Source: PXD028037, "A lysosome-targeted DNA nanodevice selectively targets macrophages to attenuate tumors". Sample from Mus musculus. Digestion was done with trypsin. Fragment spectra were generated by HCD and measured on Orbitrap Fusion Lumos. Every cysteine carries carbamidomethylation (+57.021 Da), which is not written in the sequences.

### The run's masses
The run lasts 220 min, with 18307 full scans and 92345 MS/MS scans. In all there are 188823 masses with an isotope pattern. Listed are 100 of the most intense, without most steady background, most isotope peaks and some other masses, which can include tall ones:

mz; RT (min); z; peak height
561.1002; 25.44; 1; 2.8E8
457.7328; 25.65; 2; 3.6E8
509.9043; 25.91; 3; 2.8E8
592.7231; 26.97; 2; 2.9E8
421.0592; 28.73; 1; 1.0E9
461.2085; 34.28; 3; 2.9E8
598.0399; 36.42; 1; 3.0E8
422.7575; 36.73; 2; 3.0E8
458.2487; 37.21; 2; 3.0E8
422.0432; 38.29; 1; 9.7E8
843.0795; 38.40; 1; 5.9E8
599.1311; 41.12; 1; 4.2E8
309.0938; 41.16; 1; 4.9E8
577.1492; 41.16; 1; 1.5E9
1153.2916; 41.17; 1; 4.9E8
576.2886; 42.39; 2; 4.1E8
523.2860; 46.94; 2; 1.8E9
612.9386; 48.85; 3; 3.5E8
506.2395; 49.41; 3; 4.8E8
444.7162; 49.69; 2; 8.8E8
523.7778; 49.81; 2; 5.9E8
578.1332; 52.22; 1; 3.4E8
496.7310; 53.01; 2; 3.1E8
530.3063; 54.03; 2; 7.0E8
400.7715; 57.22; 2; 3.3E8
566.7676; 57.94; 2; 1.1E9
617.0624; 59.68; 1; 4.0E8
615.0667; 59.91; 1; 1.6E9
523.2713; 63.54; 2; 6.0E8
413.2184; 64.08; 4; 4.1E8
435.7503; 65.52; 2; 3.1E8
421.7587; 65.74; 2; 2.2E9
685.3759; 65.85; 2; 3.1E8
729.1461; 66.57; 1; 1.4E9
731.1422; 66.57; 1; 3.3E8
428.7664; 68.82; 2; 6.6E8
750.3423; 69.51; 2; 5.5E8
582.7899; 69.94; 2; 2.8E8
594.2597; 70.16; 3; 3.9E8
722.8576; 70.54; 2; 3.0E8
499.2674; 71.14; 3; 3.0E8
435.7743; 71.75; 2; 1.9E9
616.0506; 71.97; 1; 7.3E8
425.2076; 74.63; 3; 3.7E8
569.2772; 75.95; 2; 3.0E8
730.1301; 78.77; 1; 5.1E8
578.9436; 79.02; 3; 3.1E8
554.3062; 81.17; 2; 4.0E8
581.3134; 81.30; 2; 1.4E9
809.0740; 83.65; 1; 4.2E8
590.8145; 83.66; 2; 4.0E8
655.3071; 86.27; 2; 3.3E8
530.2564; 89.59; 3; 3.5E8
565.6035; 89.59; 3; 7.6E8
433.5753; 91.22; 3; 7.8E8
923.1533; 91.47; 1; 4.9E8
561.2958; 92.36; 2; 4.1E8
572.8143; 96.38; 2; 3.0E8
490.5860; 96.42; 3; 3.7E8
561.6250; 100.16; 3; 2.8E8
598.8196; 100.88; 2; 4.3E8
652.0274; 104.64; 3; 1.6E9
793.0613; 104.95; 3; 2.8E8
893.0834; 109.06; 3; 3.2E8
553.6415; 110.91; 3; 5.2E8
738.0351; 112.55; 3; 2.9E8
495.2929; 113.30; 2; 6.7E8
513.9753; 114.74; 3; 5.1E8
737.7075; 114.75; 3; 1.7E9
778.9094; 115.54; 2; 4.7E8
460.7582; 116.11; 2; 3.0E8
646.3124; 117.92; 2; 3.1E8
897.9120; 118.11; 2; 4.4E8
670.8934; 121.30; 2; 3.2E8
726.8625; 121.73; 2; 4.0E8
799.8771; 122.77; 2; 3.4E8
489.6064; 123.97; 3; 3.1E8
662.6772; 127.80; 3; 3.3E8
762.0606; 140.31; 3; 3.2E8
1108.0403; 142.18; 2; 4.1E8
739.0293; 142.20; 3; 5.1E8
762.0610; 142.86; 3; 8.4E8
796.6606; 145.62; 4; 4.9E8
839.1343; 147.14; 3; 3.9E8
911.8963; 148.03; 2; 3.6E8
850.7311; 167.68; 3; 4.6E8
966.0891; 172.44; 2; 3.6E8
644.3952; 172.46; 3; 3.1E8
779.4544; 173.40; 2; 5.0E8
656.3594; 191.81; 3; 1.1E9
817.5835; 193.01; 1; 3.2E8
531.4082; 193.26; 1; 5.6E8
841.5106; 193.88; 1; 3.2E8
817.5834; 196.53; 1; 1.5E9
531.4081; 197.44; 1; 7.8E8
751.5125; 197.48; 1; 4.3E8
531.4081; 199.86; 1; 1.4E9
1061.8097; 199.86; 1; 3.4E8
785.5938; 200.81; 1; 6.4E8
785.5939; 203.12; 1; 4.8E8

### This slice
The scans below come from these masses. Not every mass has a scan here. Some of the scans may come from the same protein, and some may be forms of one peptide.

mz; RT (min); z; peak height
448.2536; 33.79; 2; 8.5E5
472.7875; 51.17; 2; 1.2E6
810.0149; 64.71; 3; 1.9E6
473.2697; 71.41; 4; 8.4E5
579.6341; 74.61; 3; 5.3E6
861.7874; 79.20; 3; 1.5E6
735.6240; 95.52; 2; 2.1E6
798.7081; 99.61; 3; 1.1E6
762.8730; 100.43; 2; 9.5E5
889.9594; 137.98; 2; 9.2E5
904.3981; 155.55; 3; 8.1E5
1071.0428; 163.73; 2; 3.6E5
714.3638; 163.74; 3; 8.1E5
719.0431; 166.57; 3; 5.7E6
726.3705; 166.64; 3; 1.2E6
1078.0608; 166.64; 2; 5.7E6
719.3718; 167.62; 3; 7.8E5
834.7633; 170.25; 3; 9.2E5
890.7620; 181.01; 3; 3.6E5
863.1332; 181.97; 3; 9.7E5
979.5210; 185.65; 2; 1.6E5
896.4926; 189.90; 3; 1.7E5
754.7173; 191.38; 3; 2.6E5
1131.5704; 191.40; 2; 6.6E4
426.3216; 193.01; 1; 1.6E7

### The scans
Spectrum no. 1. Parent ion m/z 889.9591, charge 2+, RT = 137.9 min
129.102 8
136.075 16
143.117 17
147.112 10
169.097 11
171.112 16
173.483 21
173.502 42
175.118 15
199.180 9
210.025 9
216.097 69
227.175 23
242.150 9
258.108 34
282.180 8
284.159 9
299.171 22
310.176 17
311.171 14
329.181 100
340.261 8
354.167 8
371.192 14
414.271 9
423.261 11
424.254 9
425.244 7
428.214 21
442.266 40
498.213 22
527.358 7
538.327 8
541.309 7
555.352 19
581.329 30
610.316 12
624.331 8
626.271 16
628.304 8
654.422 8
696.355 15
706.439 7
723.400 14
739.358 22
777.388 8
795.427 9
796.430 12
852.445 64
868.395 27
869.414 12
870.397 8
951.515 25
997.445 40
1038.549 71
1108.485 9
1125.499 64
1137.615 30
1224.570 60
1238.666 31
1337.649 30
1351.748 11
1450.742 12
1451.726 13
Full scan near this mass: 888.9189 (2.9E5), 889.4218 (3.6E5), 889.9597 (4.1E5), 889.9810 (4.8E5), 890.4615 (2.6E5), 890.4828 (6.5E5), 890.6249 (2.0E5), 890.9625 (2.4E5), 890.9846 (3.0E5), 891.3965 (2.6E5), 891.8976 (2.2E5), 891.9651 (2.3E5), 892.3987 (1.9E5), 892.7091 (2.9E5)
Leading candidate: SQLLLVQEELQCYR
Confidence: 0.99
Identified fragments:
| m/z | ion |
|---|---|
| 136.08 | immonium Y |
| 175.12 | y(1) |
| 199.18 | LL-CO internal |
| 216.10 | b(2) |
| 227.18 | LL internal |
| 242.15 | QL internal |
| 258.11 | QE internal |
| 311.17 | b(3)-H2O |
| 329.18 | b(3) |
| 340.26 | LLL internal |
| 371.19 | ELQ internal |
| 414.27 | a(4) |
| 424.25 | b(4)-H2O |
| 425.24 | b(4)-NH3 |
| 442.27 | b(4) |
| 498.21 | y(3) |
| 527.36 | a(5) |
| 538.33 | b(5)-NH3 |
| 555.35 | b(5) |
| 626.27 | y(4) |
| 654.42 | b(6) |
| 739.36 | y(5) |
| 868.40 | y(6) |
| 997.45 | y(7) |
| 1108.49 | y(8)-NH3 |
| 1125.50 | y(8) |
| 1224.57 | y(9) |
| 1337.65 | y(10) |
| 1450.74 | y(11) |

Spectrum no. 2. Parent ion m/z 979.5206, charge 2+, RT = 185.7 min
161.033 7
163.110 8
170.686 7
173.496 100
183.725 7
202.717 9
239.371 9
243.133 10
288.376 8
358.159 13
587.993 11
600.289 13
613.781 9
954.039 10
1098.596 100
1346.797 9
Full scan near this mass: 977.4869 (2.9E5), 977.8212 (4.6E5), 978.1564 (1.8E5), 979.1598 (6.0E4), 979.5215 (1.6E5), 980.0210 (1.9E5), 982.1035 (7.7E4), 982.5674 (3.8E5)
Leading candidate: ELLEDLFPGPVTLVMER
Confidence: 0.60
Identified fragments:
| m/z | ion |
|---|---|
| 243.13 | b(2) |
| 358.16 | LED internal |
| 600.29 | b(5) |
| 1098.60 | y(10) |

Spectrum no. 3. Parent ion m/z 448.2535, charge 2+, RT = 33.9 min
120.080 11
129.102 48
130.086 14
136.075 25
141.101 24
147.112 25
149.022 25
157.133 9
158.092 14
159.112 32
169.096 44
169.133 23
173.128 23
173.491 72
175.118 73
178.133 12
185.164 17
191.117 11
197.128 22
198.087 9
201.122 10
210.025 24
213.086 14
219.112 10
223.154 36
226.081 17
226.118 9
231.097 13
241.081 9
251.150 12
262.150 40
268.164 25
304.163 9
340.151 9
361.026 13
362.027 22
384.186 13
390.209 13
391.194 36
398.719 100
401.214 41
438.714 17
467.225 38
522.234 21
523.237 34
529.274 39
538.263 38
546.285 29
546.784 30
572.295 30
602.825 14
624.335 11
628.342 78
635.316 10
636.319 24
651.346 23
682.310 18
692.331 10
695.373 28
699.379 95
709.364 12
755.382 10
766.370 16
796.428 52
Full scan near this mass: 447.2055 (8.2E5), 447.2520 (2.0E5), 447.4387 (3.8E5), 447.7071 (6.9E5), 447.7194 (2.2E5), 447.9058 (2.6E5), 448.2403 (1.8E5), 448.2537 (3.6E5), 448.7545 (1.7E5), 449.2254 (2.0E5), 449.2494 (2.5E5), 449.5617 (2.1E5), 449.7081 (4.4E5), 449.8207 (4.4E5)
Leading candidate: VPAVQPER
Confidence: 0.99
Identified fragments:
| m/z | ion |
|---|---|
| 158.09 | y(1)-NH3 |
| 169.13 | a(2) |
| 175.12 | y(1) |
| 197.13 | b(2) |
| 268.16 | b(3) |
| 304.16 | y(2) |
| 384.19 | y(3)-NH3 |
| 390.21 | y(7)-NH3^2+ |
| 398.72 | y(7)^2+ |
| 401.21 | y(3) |
| 529.27 | y(4) |
| 628.34 | y(5) |
| 699.38 | y(6) |
| 796.43 | y(7) |
Probably mixed in: QDLAYER (2+), giving y(3) 467.23, y(4) 538.26, y(5) 651.35, y(6) 766.37

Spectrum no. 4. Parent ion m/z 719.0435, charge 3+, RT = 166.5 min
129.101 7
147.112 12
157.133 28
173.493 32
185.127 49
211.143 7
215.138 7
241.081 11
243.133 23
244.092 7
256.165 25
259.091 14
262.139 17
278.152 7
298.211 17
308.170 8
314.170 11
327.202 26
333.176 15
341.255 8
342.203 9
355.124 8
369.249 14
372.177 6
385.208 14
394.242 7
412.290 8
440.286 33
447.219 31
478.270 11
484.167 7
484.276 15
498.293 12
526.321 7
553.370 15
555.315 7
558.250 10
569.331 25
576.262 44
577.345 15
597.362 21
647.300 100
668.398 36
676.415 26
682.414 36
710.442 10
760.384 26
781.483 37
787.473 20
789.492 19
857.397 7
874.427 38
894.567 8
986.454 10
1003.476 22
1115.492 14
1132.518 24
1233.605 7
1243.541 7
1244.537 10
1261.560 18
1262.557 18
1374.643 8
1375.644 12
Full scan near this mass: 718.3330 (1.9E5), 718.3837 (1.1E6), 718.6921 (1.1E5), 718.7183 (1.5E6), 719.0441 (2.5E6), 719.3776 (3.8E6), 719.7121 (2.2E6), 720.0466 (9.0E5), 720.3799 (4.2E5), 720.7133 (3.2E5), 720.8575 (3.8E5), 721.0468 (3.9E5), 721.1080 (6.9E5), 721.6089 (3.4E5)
Leading candidate: IAIAALEVLEEENLAENADK
Confidence: 0.99
Identified fragments:
| m/z | ion |
|---|---|
| 129.10 | y(1)-H2O |
| 147.11 | y(1) |
| 157.13 | a(2) |
| 185.13 | b(2) |
| 215.14 | LE-CO internal |
| 241.08 | EE-H2O internal |
| 243.13 | LE internal |
| 244.09 | EN internal |
| 256.17 | AIA internal |
| 259.09 | EE internal |
| 262.14 | y(2) |
| 298.21 | b(3) |
| 314.17 | ALE internal |
| 327.20 | AIAA internal |
| 333.18 | y(3) |
| 341.26 | a(4) |
| 342.20 | LEV internal |
| 369.25 | b(4) |
| 372.18 | y(7)-NH3^2+ |
| 385.21 | AALE internal |
| 412.29 | a(5) |
| 440.29 | b(5) |
| 447.22 | y(4) |
| 553.37 | b(6) |
| 558.25 | y(5)-H2O |
| 576.26 | y(5) |
| 647.30 | y(6) |
| 682.41 | b(7) |
| 760.38 | y(7) |
| 781.48 | b(8) |
| 857.40 | y(8)-NH3 |
| 874.43 | y(8) |
| 894.57 | b(9) |
| 986.45 | y(9)-NH3 |
| 1003.48 | y(9) |
| 1115.49 | y(10)-NH3 |
| 1132.52 | y(10) |
| 1243.54 | y(11)-H2O |
| 1244.54 | y(11)-NH3 |
| 1261.56 | y(11) |
| 1262.56 | y(11) isotope |
| 1374.64 | y(12) |
| 1375.64 | y(12) isotope |

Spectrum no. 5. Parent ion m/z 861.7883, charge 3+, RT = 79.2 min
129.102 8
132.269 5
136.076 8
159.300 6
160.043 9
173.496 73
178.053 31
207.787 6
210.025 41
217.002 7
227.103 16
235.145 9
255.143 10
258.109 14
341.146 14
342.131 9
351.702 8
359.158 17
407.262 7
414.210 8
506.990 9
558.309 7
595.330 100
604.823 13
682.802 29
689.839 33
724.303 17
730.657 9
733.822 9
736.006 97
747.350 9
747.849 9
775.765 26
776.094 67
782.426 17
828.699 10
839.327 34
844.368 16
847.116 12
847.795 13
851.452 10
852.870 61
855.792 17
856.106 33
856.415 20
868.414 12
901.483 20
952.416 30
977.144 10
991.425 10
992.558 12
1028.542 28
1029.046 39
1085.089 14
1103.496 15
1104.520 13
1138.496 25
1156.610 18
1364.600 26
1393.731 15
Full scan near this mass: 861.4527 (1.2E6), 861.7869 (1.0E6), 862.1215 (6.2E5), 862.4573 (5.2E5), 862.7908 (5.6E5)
Leading candidate: AADRLPNLASPSAEGPPRPSPGTAPR isolated at M+1
Confidence: 0.60
Identified fragments:
| m/z | ion |
|---|---|
| 255.14 | y(2)-NH3 |
| 258.11 | b(3) |
| 414.21 | b(4) |
| 558.31 | y(11)-NH3^2+ |
| 595.33 | y(12)^2+ |
| 775.77 | y(23)^3+ |
| 776.09 | y(23)^3+ isotope |
| 782.43 | y(8) |
| 855.79 | precursor-NH3^3+ |
| 1028.54 | y(21)^2+ |
| 1029.05 | y(21)^2+ isotope |
| 1085.09 | y(22)^2+ |
| 1393.73 | b(14) |

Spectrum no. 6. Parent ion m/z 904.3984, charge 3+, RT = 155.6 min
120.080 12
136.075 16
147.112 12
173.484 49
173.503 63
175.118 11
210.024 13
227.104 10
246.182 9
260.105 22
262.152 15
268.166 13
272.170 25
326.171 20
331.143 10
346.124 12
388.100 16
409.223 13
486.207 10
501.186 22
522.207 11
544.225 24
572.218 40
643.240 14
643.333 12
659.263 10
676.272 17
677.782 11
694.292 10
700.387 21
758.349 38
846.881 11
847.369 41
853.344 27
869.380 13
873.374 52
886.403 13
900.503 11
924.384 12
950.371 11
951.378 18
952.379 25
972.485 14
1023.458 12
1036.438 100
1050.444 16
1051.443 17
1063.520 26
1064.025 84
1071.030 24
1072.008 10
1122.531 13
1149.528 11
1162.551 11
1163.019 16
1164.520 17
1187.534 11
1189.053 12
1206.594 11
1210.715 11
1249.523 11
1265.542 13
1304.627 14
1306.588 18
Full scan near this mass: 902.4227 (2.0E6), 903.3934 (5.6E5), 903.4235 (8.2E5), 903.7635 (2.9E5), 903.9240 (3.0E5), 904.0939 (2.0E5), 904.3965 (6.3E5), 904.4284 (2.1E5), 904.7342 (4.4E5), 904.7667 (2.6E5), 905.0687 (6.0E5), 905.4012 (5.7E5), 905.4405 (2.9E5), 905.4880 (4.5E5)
Leading candidate: ATPYTCPLDPTTEDIYDDSFFSR
Confidence: 0.90
Identified fragments:
| m/z | ion |
|---|---|
| 120.08 | immonium F |
| 136.08 | immonium Y |
| 175.12 | y(1) |
| 262.15 | y(2) |
| 326.17 | PLD internal |
| 346.12 | TED internal |
| 409.22 | y(3) |
| 486.21 | CPLD internal |
| 522.21 | PYTC internal |
| 544.23 | PTTED internal |
| 676.27 | b(6)-H2O |
| 694.29 | b(6) |
| 758.35 | y(6) |
| 846.88 | y(14)^2+ |
| 873.37 | y(7) |
| 886.40 | b(8)-H2O |
| 1036.44 | y(8) |
| 1149.53 | y(9) |

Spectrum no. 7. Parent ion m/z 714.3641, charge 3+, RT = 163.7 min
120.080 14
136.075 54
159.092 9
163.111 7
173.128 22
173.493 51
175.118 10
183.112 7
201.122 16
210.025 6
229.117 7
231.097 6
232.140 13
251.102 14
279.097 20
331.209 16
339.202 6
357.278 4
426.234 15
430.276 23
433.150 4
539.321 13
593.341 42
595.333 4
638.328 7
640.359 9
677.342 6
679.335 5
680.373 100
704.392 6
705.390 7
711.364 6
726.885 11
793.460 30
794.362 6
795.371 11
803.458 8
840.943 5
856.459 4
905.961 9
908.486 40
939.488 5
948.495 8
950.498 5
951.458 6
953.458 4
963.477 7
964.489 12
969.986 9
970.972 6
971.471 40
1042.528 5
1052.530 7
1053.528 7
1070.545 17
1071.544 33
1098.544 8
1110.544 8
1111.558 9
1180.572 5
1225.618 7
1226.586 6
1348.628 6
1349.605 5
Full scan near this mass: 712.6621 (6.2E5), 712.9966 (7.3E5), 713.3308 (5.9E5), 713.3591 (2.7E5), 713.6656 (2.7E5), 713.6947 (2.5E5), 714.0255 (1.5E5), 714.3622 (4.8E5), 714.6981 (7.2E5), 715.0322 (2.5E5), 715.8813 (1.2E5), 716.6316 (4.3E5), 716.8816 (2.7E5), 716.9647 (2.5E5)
Leading candidate: SPLQLTTDDVYDISYVVGR
Confidence: 0.95
Identified fragments:
| m/z | ion |
|---|---|
| 136.08 | immonium Y |
| 173.13 | IS-CO internal |
| 175.12 | y(1) |
| 183.11 | IS-H2O internal |
| 201.12 | IS internal |
| 229.12 | DI internal |
| 232.14 | y(2) |
| 251.10 | SY internal |
| 279.10 | YD internal |
| 331.21 | y(3) |
| 339.20 | PLQ internal |
| 426.23 | b(4) |
| 430.28 | y(4) |
| 539.32 | b(5) |
| 593.34 | y(5) |
| 640.36 | b(6) |
| 680.37 | y(6) |
| 793.46 | y(7) |
| 908.49 | y(8) |
| 953.46 | b(9)-H2O |
| 969.99 | y(17)-H2O^2+ |
| 971.47 | b(9) |
| 1052.53 | b(10)-H2O |
| 1053.53 | b(10)-NH3 |
| 1070.55 | b(10) |
| 1071.54 | y(9) |
| 1348.63 | b(12) |

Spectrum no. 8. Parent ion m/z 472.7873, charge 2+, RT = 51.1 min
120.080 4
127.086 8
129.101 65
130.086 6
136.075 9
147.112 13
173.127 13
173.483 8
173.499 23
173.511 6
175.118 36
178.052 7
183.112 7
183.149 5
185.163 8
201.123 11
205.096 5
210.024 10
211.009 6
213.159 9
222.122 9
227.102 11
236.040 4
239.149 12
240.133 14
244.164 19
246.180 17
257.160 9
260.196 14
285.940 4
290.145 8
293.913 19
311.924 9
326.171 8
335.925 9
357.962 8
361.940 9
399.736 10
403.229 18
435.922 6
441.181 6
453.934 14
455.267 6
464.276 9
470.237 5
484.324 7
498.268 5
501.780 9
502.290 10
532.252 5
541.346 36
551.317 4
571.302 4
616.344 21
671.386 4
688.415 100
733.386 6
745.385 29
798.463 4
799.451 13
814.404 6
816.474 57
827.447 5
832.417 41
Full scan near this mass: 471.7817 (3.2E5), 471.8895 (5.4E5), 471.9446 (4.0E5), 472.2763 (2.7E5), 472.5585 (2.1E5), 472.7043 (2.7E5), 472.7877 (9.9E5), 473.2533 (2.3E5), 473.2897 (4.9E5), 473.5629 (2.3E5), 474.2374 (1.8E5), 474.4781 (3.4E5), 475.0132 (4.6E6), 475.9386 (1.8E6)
Leading candidate: KQFGPLVR
Confidence: 0.99
Identified fragments:
| m/z | ion |
|---|---|
| 120.08 | immonium F |
| 175.12 | y(1) |
| 222.12 | b(4)-H2O^2+ |
| 239.15 | b(2)-H2O |
| 240.13 | b(2)-NH3 |
| 257.16 | b(2) |
| 464.28 | precursor-NH3^2+ |
| 484.32 | y(4) |
| 541.35 | y(5) |
| 671.39 | b(6) |
| 688.42 | y(6) |
| 799.45 | y(7)-NH3 |
| 816.47 | y(7) |

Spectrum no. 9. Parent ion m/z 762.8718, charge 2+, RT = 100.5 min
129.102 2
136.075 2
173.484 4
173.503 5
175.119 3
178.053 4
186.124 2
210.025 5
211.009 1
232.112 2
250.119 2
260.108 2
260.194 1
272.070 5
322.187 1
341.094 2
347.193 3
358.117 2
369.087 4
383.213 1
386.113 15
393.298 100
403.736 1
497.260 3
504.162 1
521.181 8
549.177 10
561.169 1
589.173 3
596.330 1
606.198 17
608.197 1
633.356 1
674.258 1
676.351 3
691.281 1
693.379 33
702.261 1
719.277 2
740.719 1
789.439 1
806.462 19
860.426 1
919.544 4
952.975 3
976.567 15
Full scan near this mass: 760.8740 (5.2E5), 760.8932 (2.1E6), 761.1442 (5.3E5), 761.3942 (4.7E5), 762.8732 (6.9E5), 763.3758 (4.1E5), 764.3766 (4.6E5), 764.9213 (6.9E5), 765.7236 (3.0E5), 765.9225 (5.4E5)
Leading candidate: CQ(-17.03)NYGILPVNHAR
Confidence: 0.55
Alternative assignments: CQN(-17.03)YGILPVNHAR, probability 0.20
These differ only in where the modification sits.
Identified fragments for the first candidate:
| m/z | ion |
|---|---|
| 136.08 | immonium Y |
| 175.12 | y(1) |
| 272.07 | b(2) |
| 347.19 | y(6)^2+ |
| 358.12 | a(3) |
| 369.09 | b(3)-NH3 |
| 383.21 | y(3) |
| 386.11 | b(3) |
| 403.74 | y(7)^2+ |
| 497.26 | y(4) |
| 521.18 | a(4) |
| 549.18 | b(4) |
| 589.17 | b(5)-NH3 |
| 596.33 | y(5) |
| 606.20 | b(5) |
| 676.35 | y(6)-NH3 |
| 691.28 | a(6) |
| 693.38 | y(6) |
| 702.26 | b(6)-NH3 |
| 719.28 | b(6) |
| 789.44 | y(7)-NH3 |
| 806.46 | y(7) |
| 919.54 | y(8) |
| 976.57 | y(9) |

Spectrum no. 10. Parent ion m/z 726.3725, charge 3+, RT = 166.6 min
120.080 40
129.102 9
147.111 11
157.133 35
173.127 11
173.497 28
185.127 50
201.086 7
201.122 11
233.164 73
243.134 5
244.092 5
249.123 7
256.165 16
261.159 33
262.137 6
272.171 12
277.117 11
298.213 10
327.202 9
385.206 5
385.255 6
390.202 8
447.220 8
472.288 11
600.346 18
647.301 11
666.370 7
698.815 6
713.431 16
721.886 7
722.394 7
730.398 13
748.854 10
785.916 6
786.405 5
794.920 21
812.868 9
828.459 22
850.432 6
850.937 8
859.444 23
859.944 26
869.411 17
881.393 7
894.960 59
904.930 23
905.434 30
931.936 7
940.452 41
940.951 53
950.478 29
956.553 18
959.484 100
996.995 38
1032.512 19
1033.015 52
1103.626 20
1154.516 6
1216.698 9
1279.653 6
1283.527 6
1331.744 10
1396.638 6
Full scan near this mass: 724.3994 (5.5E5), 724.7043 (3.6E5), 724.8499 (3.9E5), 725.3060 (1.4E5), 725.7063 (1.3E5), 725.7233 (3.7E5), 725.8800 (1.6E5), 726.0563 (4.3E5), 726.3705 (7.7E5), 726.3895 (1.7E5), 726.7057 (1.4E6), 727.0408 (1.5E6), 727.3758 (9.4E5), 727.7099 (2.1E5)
Relative to scan 4, the neutral mass is about 21.99 Da heavier. Recurring here: that scan's b(2), b(3), y(1), y(2), y(4) and y(6). Shifted by that mass: scan 4's y(10) to 1154.52, y(11) to 1283.53, y(12) to 1396.64.
Leading candidate: IAIAALEVLEEENLAENADK with a sodium ion in place of a proton (+21.982 Da) (unlocalised)
Confidence: 0.90
Identified fragments:
| m/z | ion |
|---|---|
| 129.10 | y(1)-H2O |
| 147.11 | y(1) |
| 157.13 | a(2) |
| 185.13 | b(2) |
| 256.17 | AIA internal |
| 262.14 | y(2) |
| 298.21 | b(3) |
| 327.20 | AIAA internal |
| 385.21 | AALE internal |
| 447.22 | y(4) |
| 647.30 | y(6) |
| 698.82 | y(12)^2+ |
| 812.87 | y(14)^2+ |
| 869.41 | y(15)^2+ |
| 904.93 | y(16)^2+ |
| 905.43 | y(16)^2+ isotope |
| 931.94 | y(17)-NH3^2+ |
| 940.45 | y(17)^2+ |
| 940.95 | y(17)^2+ isotope |
| 997.00 | y(18)^2+ |
| 1032.51 | y(19)^2+ |
| 1154.52 | y(10) |
| 1283.53 | y(11) |
| 1396.64 | y(12) |

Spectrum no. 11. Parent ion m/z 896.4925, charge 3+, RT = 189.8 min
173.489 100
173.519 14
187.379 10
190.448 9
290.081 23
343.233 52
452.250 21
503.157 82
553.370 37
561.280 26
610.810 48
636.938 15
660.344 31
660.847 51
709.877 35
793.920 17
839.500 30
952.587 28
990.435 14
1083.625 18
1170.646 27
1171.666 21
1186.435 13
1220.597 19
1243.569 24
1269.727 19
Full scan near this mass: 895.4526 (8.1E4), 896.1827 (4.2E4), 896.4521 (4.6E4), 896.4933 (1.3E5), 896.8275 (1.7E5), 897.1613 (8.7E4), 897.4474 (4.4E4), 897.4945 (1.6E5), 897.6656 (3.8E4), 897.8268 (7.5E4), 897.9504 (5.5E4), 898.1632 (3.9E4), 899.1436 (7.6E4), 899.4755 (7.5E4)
Leading candidate: ECPPGRPDVLVVVVSMLNTAPLPVK
Confidence: 0.90
Identified fragments:
| m/z | ion |
|---|---|
| 290.08 | b(2) |
| 343.23 | y(3) |
| 553.37 | y(5) |
| 561.28 | b(10)^2+ |
| 610.81 | b(11)^2+ |
| 660.34 | b(12)^2+ |
| 709.88 | b(13)^2+ |
| 793.92 | b(15)-H2O^2+ |
| 839.50 | y(8) |
| 952.59 | y(9) |
| 990.44 | b(9)-H2O |
| 1083.63 | y(10) |
| 1170.65 | y(11) |
| 1220.60 | b(11) |
| 1269.73 | y(12) |

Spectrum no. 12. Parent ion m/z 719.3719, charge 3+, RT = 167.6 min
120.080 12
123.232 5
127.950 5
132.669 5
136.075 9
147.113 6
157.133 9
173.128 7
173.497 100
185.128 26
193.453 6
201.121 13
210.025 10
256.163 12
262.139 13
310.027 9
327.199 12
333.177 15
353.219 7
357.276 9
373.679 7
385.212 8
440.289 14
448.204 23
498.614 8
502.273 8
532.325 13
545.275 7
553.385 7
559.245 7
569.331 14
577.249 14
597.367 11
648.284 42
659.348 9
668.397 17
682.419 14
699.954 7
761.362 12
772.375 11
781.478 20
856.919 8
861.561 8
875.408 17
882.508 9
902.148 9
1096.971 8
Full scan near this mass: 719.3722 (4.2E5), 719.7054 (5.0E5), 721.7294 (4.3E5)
Against scan 4, the neutral mass is about 0.99 Da heavier. Recurring here: that scan's b(2), b(5), b(7), b(8), y(1), y(2) and y(3). Moved by the same mass: scan 4's y(4) to 448.20, y(5) to 577.25, y(6) to 648.28, y(7) to 761.36, y(8) to 875.41.
Leading candidate: IAIAALEVLEEENLAEN(+0.98)ADK
Confidence: 0.98
Identified fragments:
| m/z | ion |
|---|---|
| 147.11 | y(1) |
| 157.13 | a(2) |
| 185.13 | b(2) |
| 256.16 | AIA internal |
| 262.14 | y(2) |
| 327.20 | AIAA internal |
| 333.18 | y(3) |
| 440.29 | b(5) |
| 448.20 | y(4) |
| 559.25 | y(5)-H2O |
| 577.25 | y(5) |
| 648.28 | y(6) |
| 682.42 | b(7) |
| 761.36 | y(7) |
| 781.48 | b(8) |
| 875.41 | y(8) |

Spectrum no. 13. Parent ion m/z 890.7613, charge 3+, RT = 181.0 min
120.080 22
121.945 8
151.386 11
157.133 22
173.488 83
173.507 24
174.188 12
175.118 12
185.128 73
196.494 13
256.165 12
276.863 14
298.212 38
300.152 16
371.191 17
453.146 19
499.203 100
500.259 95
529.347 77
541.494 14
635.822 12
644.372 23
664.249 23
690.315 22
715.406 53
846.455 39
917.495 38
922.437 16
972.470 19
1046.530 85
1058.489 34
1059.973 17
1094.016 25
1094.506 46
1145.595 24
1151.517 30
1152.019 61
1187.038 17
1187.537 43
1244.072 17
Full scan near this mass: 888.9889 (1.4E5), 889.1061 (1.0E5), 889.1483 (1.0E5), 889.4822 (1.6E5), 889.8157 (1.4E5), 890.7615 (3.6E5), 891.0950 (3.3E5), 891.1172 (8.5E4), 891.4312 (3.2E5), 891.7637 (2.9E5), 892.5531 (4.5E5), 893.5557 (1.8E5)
Leading candidate: LALADAGDTVEDANFVEAMADAGILR + a sodium ion in place of a proton (+21.982 Da) (site open)
Confidence: 0.90
Identified fragments:
| m/z | ion |
|---|---|
| 120.08 | immonium F |
| 157.13 | a(2) |
| 175.12 | y(1) |
| 185.13 | b(2) |
| 256.17 | ALA internal |
| 298.21 | b(3) |
| 371.19 | ALAD internal |
| 529.35 | y(5) |
| 644.37 | y(6) |
| 715.41 | y(7) |
| 846.46 | y(8) |
| 917.50 | y(9) |
| 972.47 | y(18)^2+ |
| 1046.53 | y(10) |
| 1058.49 | y(20)^2+ |
| 1094.02 | y(21)^2+ |
| 1145.60 | y(11) |
| 1151.52 | y(22)^2+ |
| 1152.02 | y(22)^2+ isotope |
| 1187.04 | y(23)^2+ |
| 1187.54 | y(23)^2+ isotope |

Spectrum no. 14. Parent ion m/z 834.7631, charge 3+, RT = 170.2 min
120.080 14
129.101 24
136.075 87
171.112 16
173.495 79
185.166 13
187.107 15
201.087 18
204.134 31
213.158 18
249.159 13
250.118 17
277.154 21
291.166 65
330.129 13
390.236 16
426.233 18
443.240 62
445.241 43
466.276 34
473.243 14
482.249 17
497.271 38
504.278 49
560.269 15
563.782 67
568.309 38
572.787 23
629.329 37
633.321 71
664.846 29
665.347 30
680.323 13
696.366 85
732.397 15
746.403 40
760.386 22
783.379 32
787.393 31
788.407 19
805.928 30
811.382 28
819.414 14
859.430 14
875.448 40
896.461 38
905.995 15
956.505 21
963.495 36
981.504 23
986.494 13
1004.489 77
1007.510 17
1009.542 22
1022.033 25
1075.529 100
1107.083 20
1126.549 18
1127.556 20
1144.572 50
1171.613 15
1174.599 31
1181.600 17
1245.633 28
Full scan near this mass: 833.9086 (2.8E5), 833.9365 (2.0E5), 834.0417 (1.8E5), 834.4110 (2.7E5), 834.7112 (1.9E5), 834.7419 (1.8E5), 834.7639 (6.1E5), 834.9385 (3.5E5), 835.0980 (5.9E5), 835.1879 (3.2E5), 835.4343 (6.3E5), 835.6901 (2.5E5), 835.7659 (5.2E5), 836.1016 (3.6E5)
Leading candidate: SPQLAAQPSTYLAVAEELENVSGK
Confidence: 0.98
Identified fragments:
| m/z | ion |
|---|---|
| 129.10 | y(1)-H2O |
| 136.08 | immonium Y |
| 171.11 | AV internal |
| 187.11 | y(2)-NH3 |
| 201.09 | AE internal |
| 204.13 | y(2) |
| 249.16 | YL-CO internal |
| 277.15 | YL internal |
| 291.17 | y(3) |
| 330.13 | AEE internal |
| 390.24 | y(4) |
| 426.23 | b(4) |
| 497.27 | b(5) |
| 504.28 | y(5) |
| 568.31 | b(6) |
| 633.32 | y(6) |
| 696.37 | b(7) |
| 746.40 | y(7) |
| 875.45 | y(8) |
| 963.50 | b(10)-H2O |
| 981.50 | b(10) |
| 1004.49 | y(9) |
| 1075.53 | y(10) |
| 1126.55 | b(11)-H2O |
| 1127.56 | b(11)-H2O isotope |
| 1144.57 | b(11) |
| 1174.60 | y(11) |
| 1245.63 | y(12) |

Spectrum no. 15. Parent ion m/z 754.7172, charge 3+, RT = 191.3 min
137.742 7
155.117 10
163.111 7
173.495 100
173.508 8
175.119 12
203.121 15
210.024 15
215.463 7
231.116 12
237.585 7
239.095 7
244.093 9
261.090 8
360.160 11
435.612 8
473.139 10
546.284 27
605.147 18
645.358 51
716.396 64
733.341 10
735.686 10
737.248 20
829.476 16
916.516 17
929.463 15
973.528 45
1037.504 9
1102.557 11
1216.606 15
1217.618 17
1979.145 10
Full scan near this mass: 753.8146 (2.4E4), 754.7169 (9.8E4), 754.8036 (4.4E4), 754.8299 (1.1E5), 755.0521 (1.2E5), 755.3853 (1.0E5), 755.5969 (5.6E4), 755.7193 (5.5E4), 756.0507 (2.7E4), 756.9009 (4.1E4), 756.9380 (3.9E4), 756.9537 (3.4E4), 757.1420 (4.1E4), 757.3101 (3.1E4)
Leading candidate: VMEMLETLVNEGSLAVEELR
Confidence: 0.99
Identified fragments:
| m/z | ion |
|---|---|
| 175.12 | y(1) |
| 203.12 | a(2) |
| 231.12 | b(2) |
| 244.09 | NE internal |
| 261.09 | ME internal |
| 360.16 | b(3) |
| 546.28 | y(4) |
| 645.36 | y(5) |
| 716.40 | y(6) |
| 829.48 | y(7) |
| 916.52 | y(8) |
| 929.46 | b(8)-H2O |
| 973.53 | y(9) |
| 1102.56 | y(10) |
| 1216.61 | y(11) |
| 1217.62 | y(11) isotope |

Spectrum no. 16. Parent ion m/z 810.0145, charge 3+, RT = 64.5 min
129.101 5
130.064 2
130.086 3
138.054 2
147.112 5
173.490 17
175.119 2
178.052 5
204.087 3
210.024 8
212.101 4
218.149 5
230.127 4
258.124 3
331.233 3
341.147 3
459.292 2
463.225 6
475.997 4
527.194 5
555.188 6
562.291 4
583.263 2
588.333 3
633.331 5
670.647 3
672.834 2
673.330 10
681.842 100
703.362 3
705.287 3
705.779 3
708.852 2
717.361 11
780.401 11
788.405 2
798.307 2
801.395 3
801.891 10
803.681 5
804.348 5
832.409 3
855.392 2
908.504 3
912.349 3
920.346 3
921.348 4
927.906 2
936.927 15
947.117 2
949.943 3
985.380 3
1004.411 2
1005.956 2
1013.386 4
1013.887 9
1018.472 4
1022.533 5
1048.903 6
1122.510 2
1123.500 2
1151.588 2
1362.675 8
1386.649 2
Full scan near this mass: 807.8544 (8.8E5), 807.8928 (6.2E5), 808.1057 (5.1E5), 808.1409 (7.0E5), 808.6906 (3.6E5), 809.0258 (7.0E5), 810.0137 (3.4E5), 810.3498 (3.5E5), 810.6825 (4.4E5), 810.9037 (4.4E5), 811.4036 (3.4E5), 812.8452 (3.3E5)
Leading candidate: (+43.01)-MEDHPVREEEDGEEDEGALAK
Confidence: 0.80
Identified fragments:
| m/z | ion |
|---|---|
| 129.10 | y(1)-H2O |
| 130.09 | y(1)-NH3 |
| 147.11 | y(1) |
| 218.15 | y(2) |
| 331.23 | y(3) |
| 459.29 | y(5) |
| 588.33 | y(6) |
| 703.36 | y(7) |
| 705.78 | b(11)^2+ |
| 804.35 | precursor-NH3^3+ |
| 832.41 | y(8) |
| 912.35 | b(15)-NH3^2+ |
| 927.91 | y(17)-H2O^2+ |
| 936.93 | y(17)^2+ |
| 985.38 | b(16)^2+ |
| 1013.89 | b(17)^2+ |
| 1018.47 | y(10) |

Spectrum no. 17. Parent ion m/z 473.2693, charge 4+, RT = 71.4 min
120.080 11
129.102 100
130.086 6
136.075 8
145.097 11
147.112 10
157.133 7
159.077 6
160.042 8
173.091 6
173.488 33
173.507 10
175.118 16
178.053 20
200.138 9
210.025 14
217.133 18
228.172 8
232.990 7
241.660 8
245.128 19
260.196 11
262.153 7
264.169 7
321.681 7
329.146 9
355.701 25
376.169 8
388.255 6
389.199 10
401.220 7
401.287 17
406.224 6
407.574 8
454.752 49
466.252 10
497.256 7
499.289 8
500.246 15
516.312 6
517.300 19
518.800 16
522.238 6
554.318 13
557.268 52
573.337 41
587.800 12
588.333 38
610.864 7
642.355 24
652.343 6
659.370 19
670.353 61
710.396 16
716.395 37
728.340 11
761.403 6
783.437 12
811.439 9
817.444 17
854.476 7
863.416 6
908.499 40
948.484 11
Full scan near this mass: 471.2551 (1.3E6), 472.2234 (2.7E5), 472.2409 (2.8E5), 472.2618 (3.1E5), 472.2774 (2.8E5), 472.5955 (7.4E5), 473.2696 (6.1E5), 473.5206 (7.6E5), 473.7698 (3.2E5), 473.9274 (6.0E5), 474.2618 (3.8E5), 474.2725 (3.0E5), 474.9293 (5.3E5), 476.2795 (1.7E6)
Leading candidate: LRDN(+0.98)GLLAKPTHGDIIR
Confidence: 0.90
Identified fragments:
| m/z | ion |
|---|---|
| 175.12 | y(1) |
| 200.14 | AK internal |
| 355.70 | y(6)^2+ |
| 401.29 | y(3) |
| 406.22 | y(7)^2+ |
| 407.57 | y(11)^3+ |
| 454.75 | y(8)^2+ |
| 497.26 | b(14)^3+ |
| 499.29 | y(4)-NH3 |
| 500.25 | b(4) |
| 516.31 | y(4) |
| 518.80 | y(9)^2+ |
| 554.32 | y(10)^2+ |
| 557.27 | b(5) |
| 573.34 | y(5) |
| 610.86 | y(11)^2+ |
| 642.36 | a(6) |
| 652.34 | b(6)-H2O |
| 659.37 | b(12)^2+ |
| 670.35 | b(6) |
| 710.40 | y(6) |
| 783.44 | b(7) |
| 811.44 | y(7) |
| 854.48 | b(8) |
| 908.50 | y(8) |

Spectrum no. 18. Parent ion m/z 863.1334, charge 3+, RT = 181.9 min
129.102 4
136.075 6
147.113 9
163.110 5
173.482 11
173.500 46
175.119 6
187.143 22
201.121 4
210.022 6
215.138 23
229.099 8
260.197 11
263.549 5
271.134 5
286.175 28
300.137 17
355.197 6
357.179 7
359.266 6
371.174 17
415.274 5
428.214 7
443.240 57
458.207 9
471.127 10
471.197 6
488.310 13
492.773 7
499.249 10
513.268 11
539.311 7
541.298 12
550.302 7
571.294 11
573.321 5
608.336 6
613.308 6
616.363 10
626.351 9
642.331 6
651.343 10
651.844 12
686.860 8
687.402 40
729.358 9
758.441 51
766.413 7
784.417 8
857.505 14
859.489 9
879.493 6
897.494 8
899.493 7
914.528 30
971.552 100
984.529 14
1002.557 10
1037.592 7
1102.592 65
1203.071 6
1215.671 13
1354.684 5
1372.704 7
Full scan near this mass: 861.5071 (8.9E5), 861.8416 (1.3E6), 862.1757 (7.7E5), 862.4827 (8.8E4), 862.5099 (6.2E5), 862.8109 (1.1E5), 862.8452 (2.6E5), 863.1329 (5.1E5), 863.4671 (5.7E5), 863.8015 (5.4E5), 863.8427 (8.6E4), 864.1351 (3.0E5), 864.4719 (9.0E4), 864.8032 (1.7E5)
Leading candidate: TIALSSAGTLSPMAAIMGGVAAQEVLK
Confidence: 0.99
Identified fragments:
| m/z | ion |
|---|---|
| 129.10 | y(1)-H2O |
| 147.11 | y(1) |
| 187.14 | a(2) |
| 201.12 | LS internal |
| 215.14 | b(2) |
| 229.10 | PM internal |
| 260.20 | y(2) |
| 286.18 | b(3) |
| 300.14 | PMA internal |
| 357.18 | QEV internal |
| 359.27 | y(3) |
| 371.17 | PMAA internal |
| 428.21 | AQEV internal |
| 488.31 | y(4) |
| 573.32 | b(6) |
| 608.34 | y(12)^2+ |
| 616.36 | y(5) |
| 626.35 | b(7)-H2O |
| 687.40 | y(6) |
| 758.44 | y(7) |
| 784.42 | b(9)-H2O |
| 857.51 | y(8) |
| 897.49 | b(10)-H2O |
| 914.53 | y(9) |
| 971.55 | y(10) |
| 984.53 | b(11)-H2O |
| 1002.56 | b(11) |
| 1102.59 | y(11) |
| 1215.67 | y(12) |
| 1354.68 | b(15)-H2O |
| 1372.70 | b(15) |

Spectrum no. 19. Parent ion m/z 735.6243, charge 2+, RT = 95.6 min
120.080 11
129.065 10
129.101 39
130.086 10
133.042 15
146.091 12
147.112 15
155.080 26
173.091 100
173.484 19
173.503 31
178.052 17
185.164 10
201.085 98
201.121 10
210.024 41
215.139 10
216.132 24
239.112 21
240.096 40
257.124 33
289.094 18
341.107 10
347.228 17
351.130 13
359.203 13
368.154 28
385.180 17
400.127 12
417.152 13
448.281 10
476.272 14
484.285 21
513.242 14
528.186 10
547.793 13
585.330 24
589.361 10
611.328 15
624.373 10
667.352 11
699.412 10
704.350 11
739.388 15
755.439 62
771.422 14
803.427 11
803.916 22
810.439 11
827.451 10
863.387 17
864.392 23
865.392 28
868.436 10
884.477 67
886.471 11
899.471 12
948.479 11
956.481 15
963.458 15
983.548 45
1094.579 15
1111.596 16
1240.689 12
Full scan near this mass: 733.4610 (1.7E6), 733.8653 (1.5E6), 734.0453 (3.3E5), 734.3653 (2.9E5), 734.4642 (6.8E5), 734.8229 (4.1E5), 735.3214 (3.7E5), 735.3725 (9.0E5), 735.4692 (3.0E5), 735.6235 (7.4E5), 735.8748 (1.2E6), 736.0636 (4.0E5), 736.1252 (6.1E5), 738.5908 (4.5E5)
Leading candidate: unassigned
Part of the spectrum fits: AEISKLEQQCQQQQQQVEGLTHSLK (4+), giving y(1) 147.11, b(2) 201.09, y(3) 347.23, y(4) 484.29, y(7) 755.44, b(7) 771.42, y(8) 884.48, y(9) 983.55

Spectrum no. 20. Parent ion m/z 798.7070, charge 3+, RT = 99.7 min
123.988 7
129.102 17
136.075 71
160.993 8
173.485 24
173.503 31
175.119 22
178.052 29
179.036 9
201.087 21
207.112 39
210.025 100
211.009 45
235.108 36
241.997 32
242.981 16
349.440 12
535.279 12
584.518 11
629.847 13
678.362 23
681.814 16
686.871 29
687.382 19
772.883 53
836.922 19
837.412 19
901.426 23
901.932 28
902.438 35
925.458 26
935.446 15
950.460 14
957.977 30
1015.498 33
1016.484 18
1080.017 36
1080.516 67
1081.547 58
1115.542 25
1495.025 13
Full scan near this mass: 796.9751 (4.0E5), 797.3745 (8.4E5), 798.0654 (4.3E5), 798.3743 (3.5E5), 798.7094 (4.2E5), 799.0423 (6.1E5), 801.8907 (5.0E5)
Leading candidate: YAEDLEQPERDVATNMDQIR isolated at M+1
Confidence: 0.90
Identified fragments:
| m/z | ion |
|---|---|
| 136.08 | immonium Y |
| 175.12 | y(1) |
| 207.11 | a(2) |
| 235.11 | b(2) |
| 772.88 | y(13)^2+ |
| 836.92 | y(14)^2+ |
| 901.43 | y(15)^2+ |
| 901.93 | y(15)^2+ isotope |
| 902.44 | y(15)^2+ 2nd isotope |
| 957.98 | y(16)^2+ |
| 1015.50 | y(17)^2+ |
| 1080.02 | y(18)^2+ |
| 1080.52 | y(18)^2+ isotope |
| 1115.54 | y(19)^2+ |

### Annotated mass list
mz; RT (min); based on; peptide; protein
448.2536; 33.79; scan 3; VPAVQPER; Uba7
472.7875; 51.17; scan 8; KQFGPLVR; Atp6v1c1
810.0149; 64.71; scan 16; (+43.01)-MEDHPVREEEDGEEDEGALAK (uncertain); Rilpl2, if the peptide is right
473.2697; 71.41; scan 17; LRDN(+0.98)GLLAKPTHGDIIR; Oat
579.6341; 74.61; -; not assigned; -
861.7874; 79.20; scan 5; AADRLPNLASPSAEGPPRPSPGTAPR isolated at M+1 (uncertain); Tom1, if the peptide is right
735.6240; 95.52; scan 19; not assigned; -
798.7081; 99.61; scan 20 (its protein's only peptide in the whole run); YAEDLEQPERDVATNMDQIR isolated at M+1; Sash1 (rests on one peptide)
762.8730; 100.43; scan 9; CQ(-17.03)NYGILPVNHAR (uncertain); Uba7, if the peptide is right
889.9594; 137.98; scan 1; SQLLLVQEELQCYR; Rilpl2
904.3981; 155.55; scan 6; ATPYTCPLDPTTEDIYDDSFFSR; Uba7
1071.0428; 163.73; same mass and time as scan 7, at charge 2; SPLQLTTDDVYDISYVVGR; Rilpl2
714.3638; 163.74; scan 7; SPLQLTTDDVYDISYVVGR; Rilpl2
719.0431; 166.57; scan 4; IAIAALEVLEEENLAENADK; Oat
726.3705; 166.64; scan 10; IAIAALEVLEEENLAENADK + a sodium ion in place of a proton (+21.982 Da) (site open); Oat
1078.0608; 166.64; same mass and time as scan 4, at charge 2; IAIAALEVLEEENLAENADK; Oat
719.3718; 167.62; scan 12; IAIAALEVLEEENLAEN(+0.98)ADK; Oat
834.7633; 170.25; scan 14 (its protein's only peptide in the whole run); SPQLAAQPSTYLAVAEELENVSGK; Rdh13 (rests on one peptide)
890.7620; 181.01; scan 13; LALADAGDTVEDANFVEAMADAGILR, carrying a sodium ion in place of a proton (+21.982 Da) at an undetermined site; Lars1
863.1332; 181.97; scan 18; TIALSSAGTLSPMAAIMGGVAAQEVLK; Uba7
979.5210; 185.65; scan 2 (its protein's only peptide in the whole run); ELLEDLFPGPVTLVMER (uncertain); Yrdc, if the peptide is right (rests on one peptide)
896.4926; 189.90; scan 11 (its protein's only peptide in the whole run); ECPPGRPDVLVVVVSMLNTAPLPVK; Gga3 (rests on one peptide)
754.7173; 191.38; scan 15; VMEMLETLVNEGSLAVEELR; Rilpl2
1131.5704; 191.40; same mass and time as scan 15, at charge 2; VMEMLETLVNEGSLAVEELR; Rilpl2
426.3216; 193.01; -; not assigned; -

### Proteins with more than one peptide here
- Scans 1, 7 and 15: 3 peptides of RILP-like protein 2 (Rilpl2, Q99LE1). These scans cover residues 22-40, 61-80 and 139-152 of its 197 residues. Scan 16 may belong here too.
- Scans 3, 6 and 18: 3 peptides of Ubiquitin-like modifier-activating enzyme 7 (Uba7, Q9DBK7). These scans cover residues 335-361, 496-518 and 884-891 of its 977 residues. Scan 9 may belong here too.
- Scans 4, 10, 12 and 17: 2 peptides of Ornithine aminotransferase, mitochondrial (Oat, P29758). These scans cover residues 332-351 and 397-413 of its 439 residues.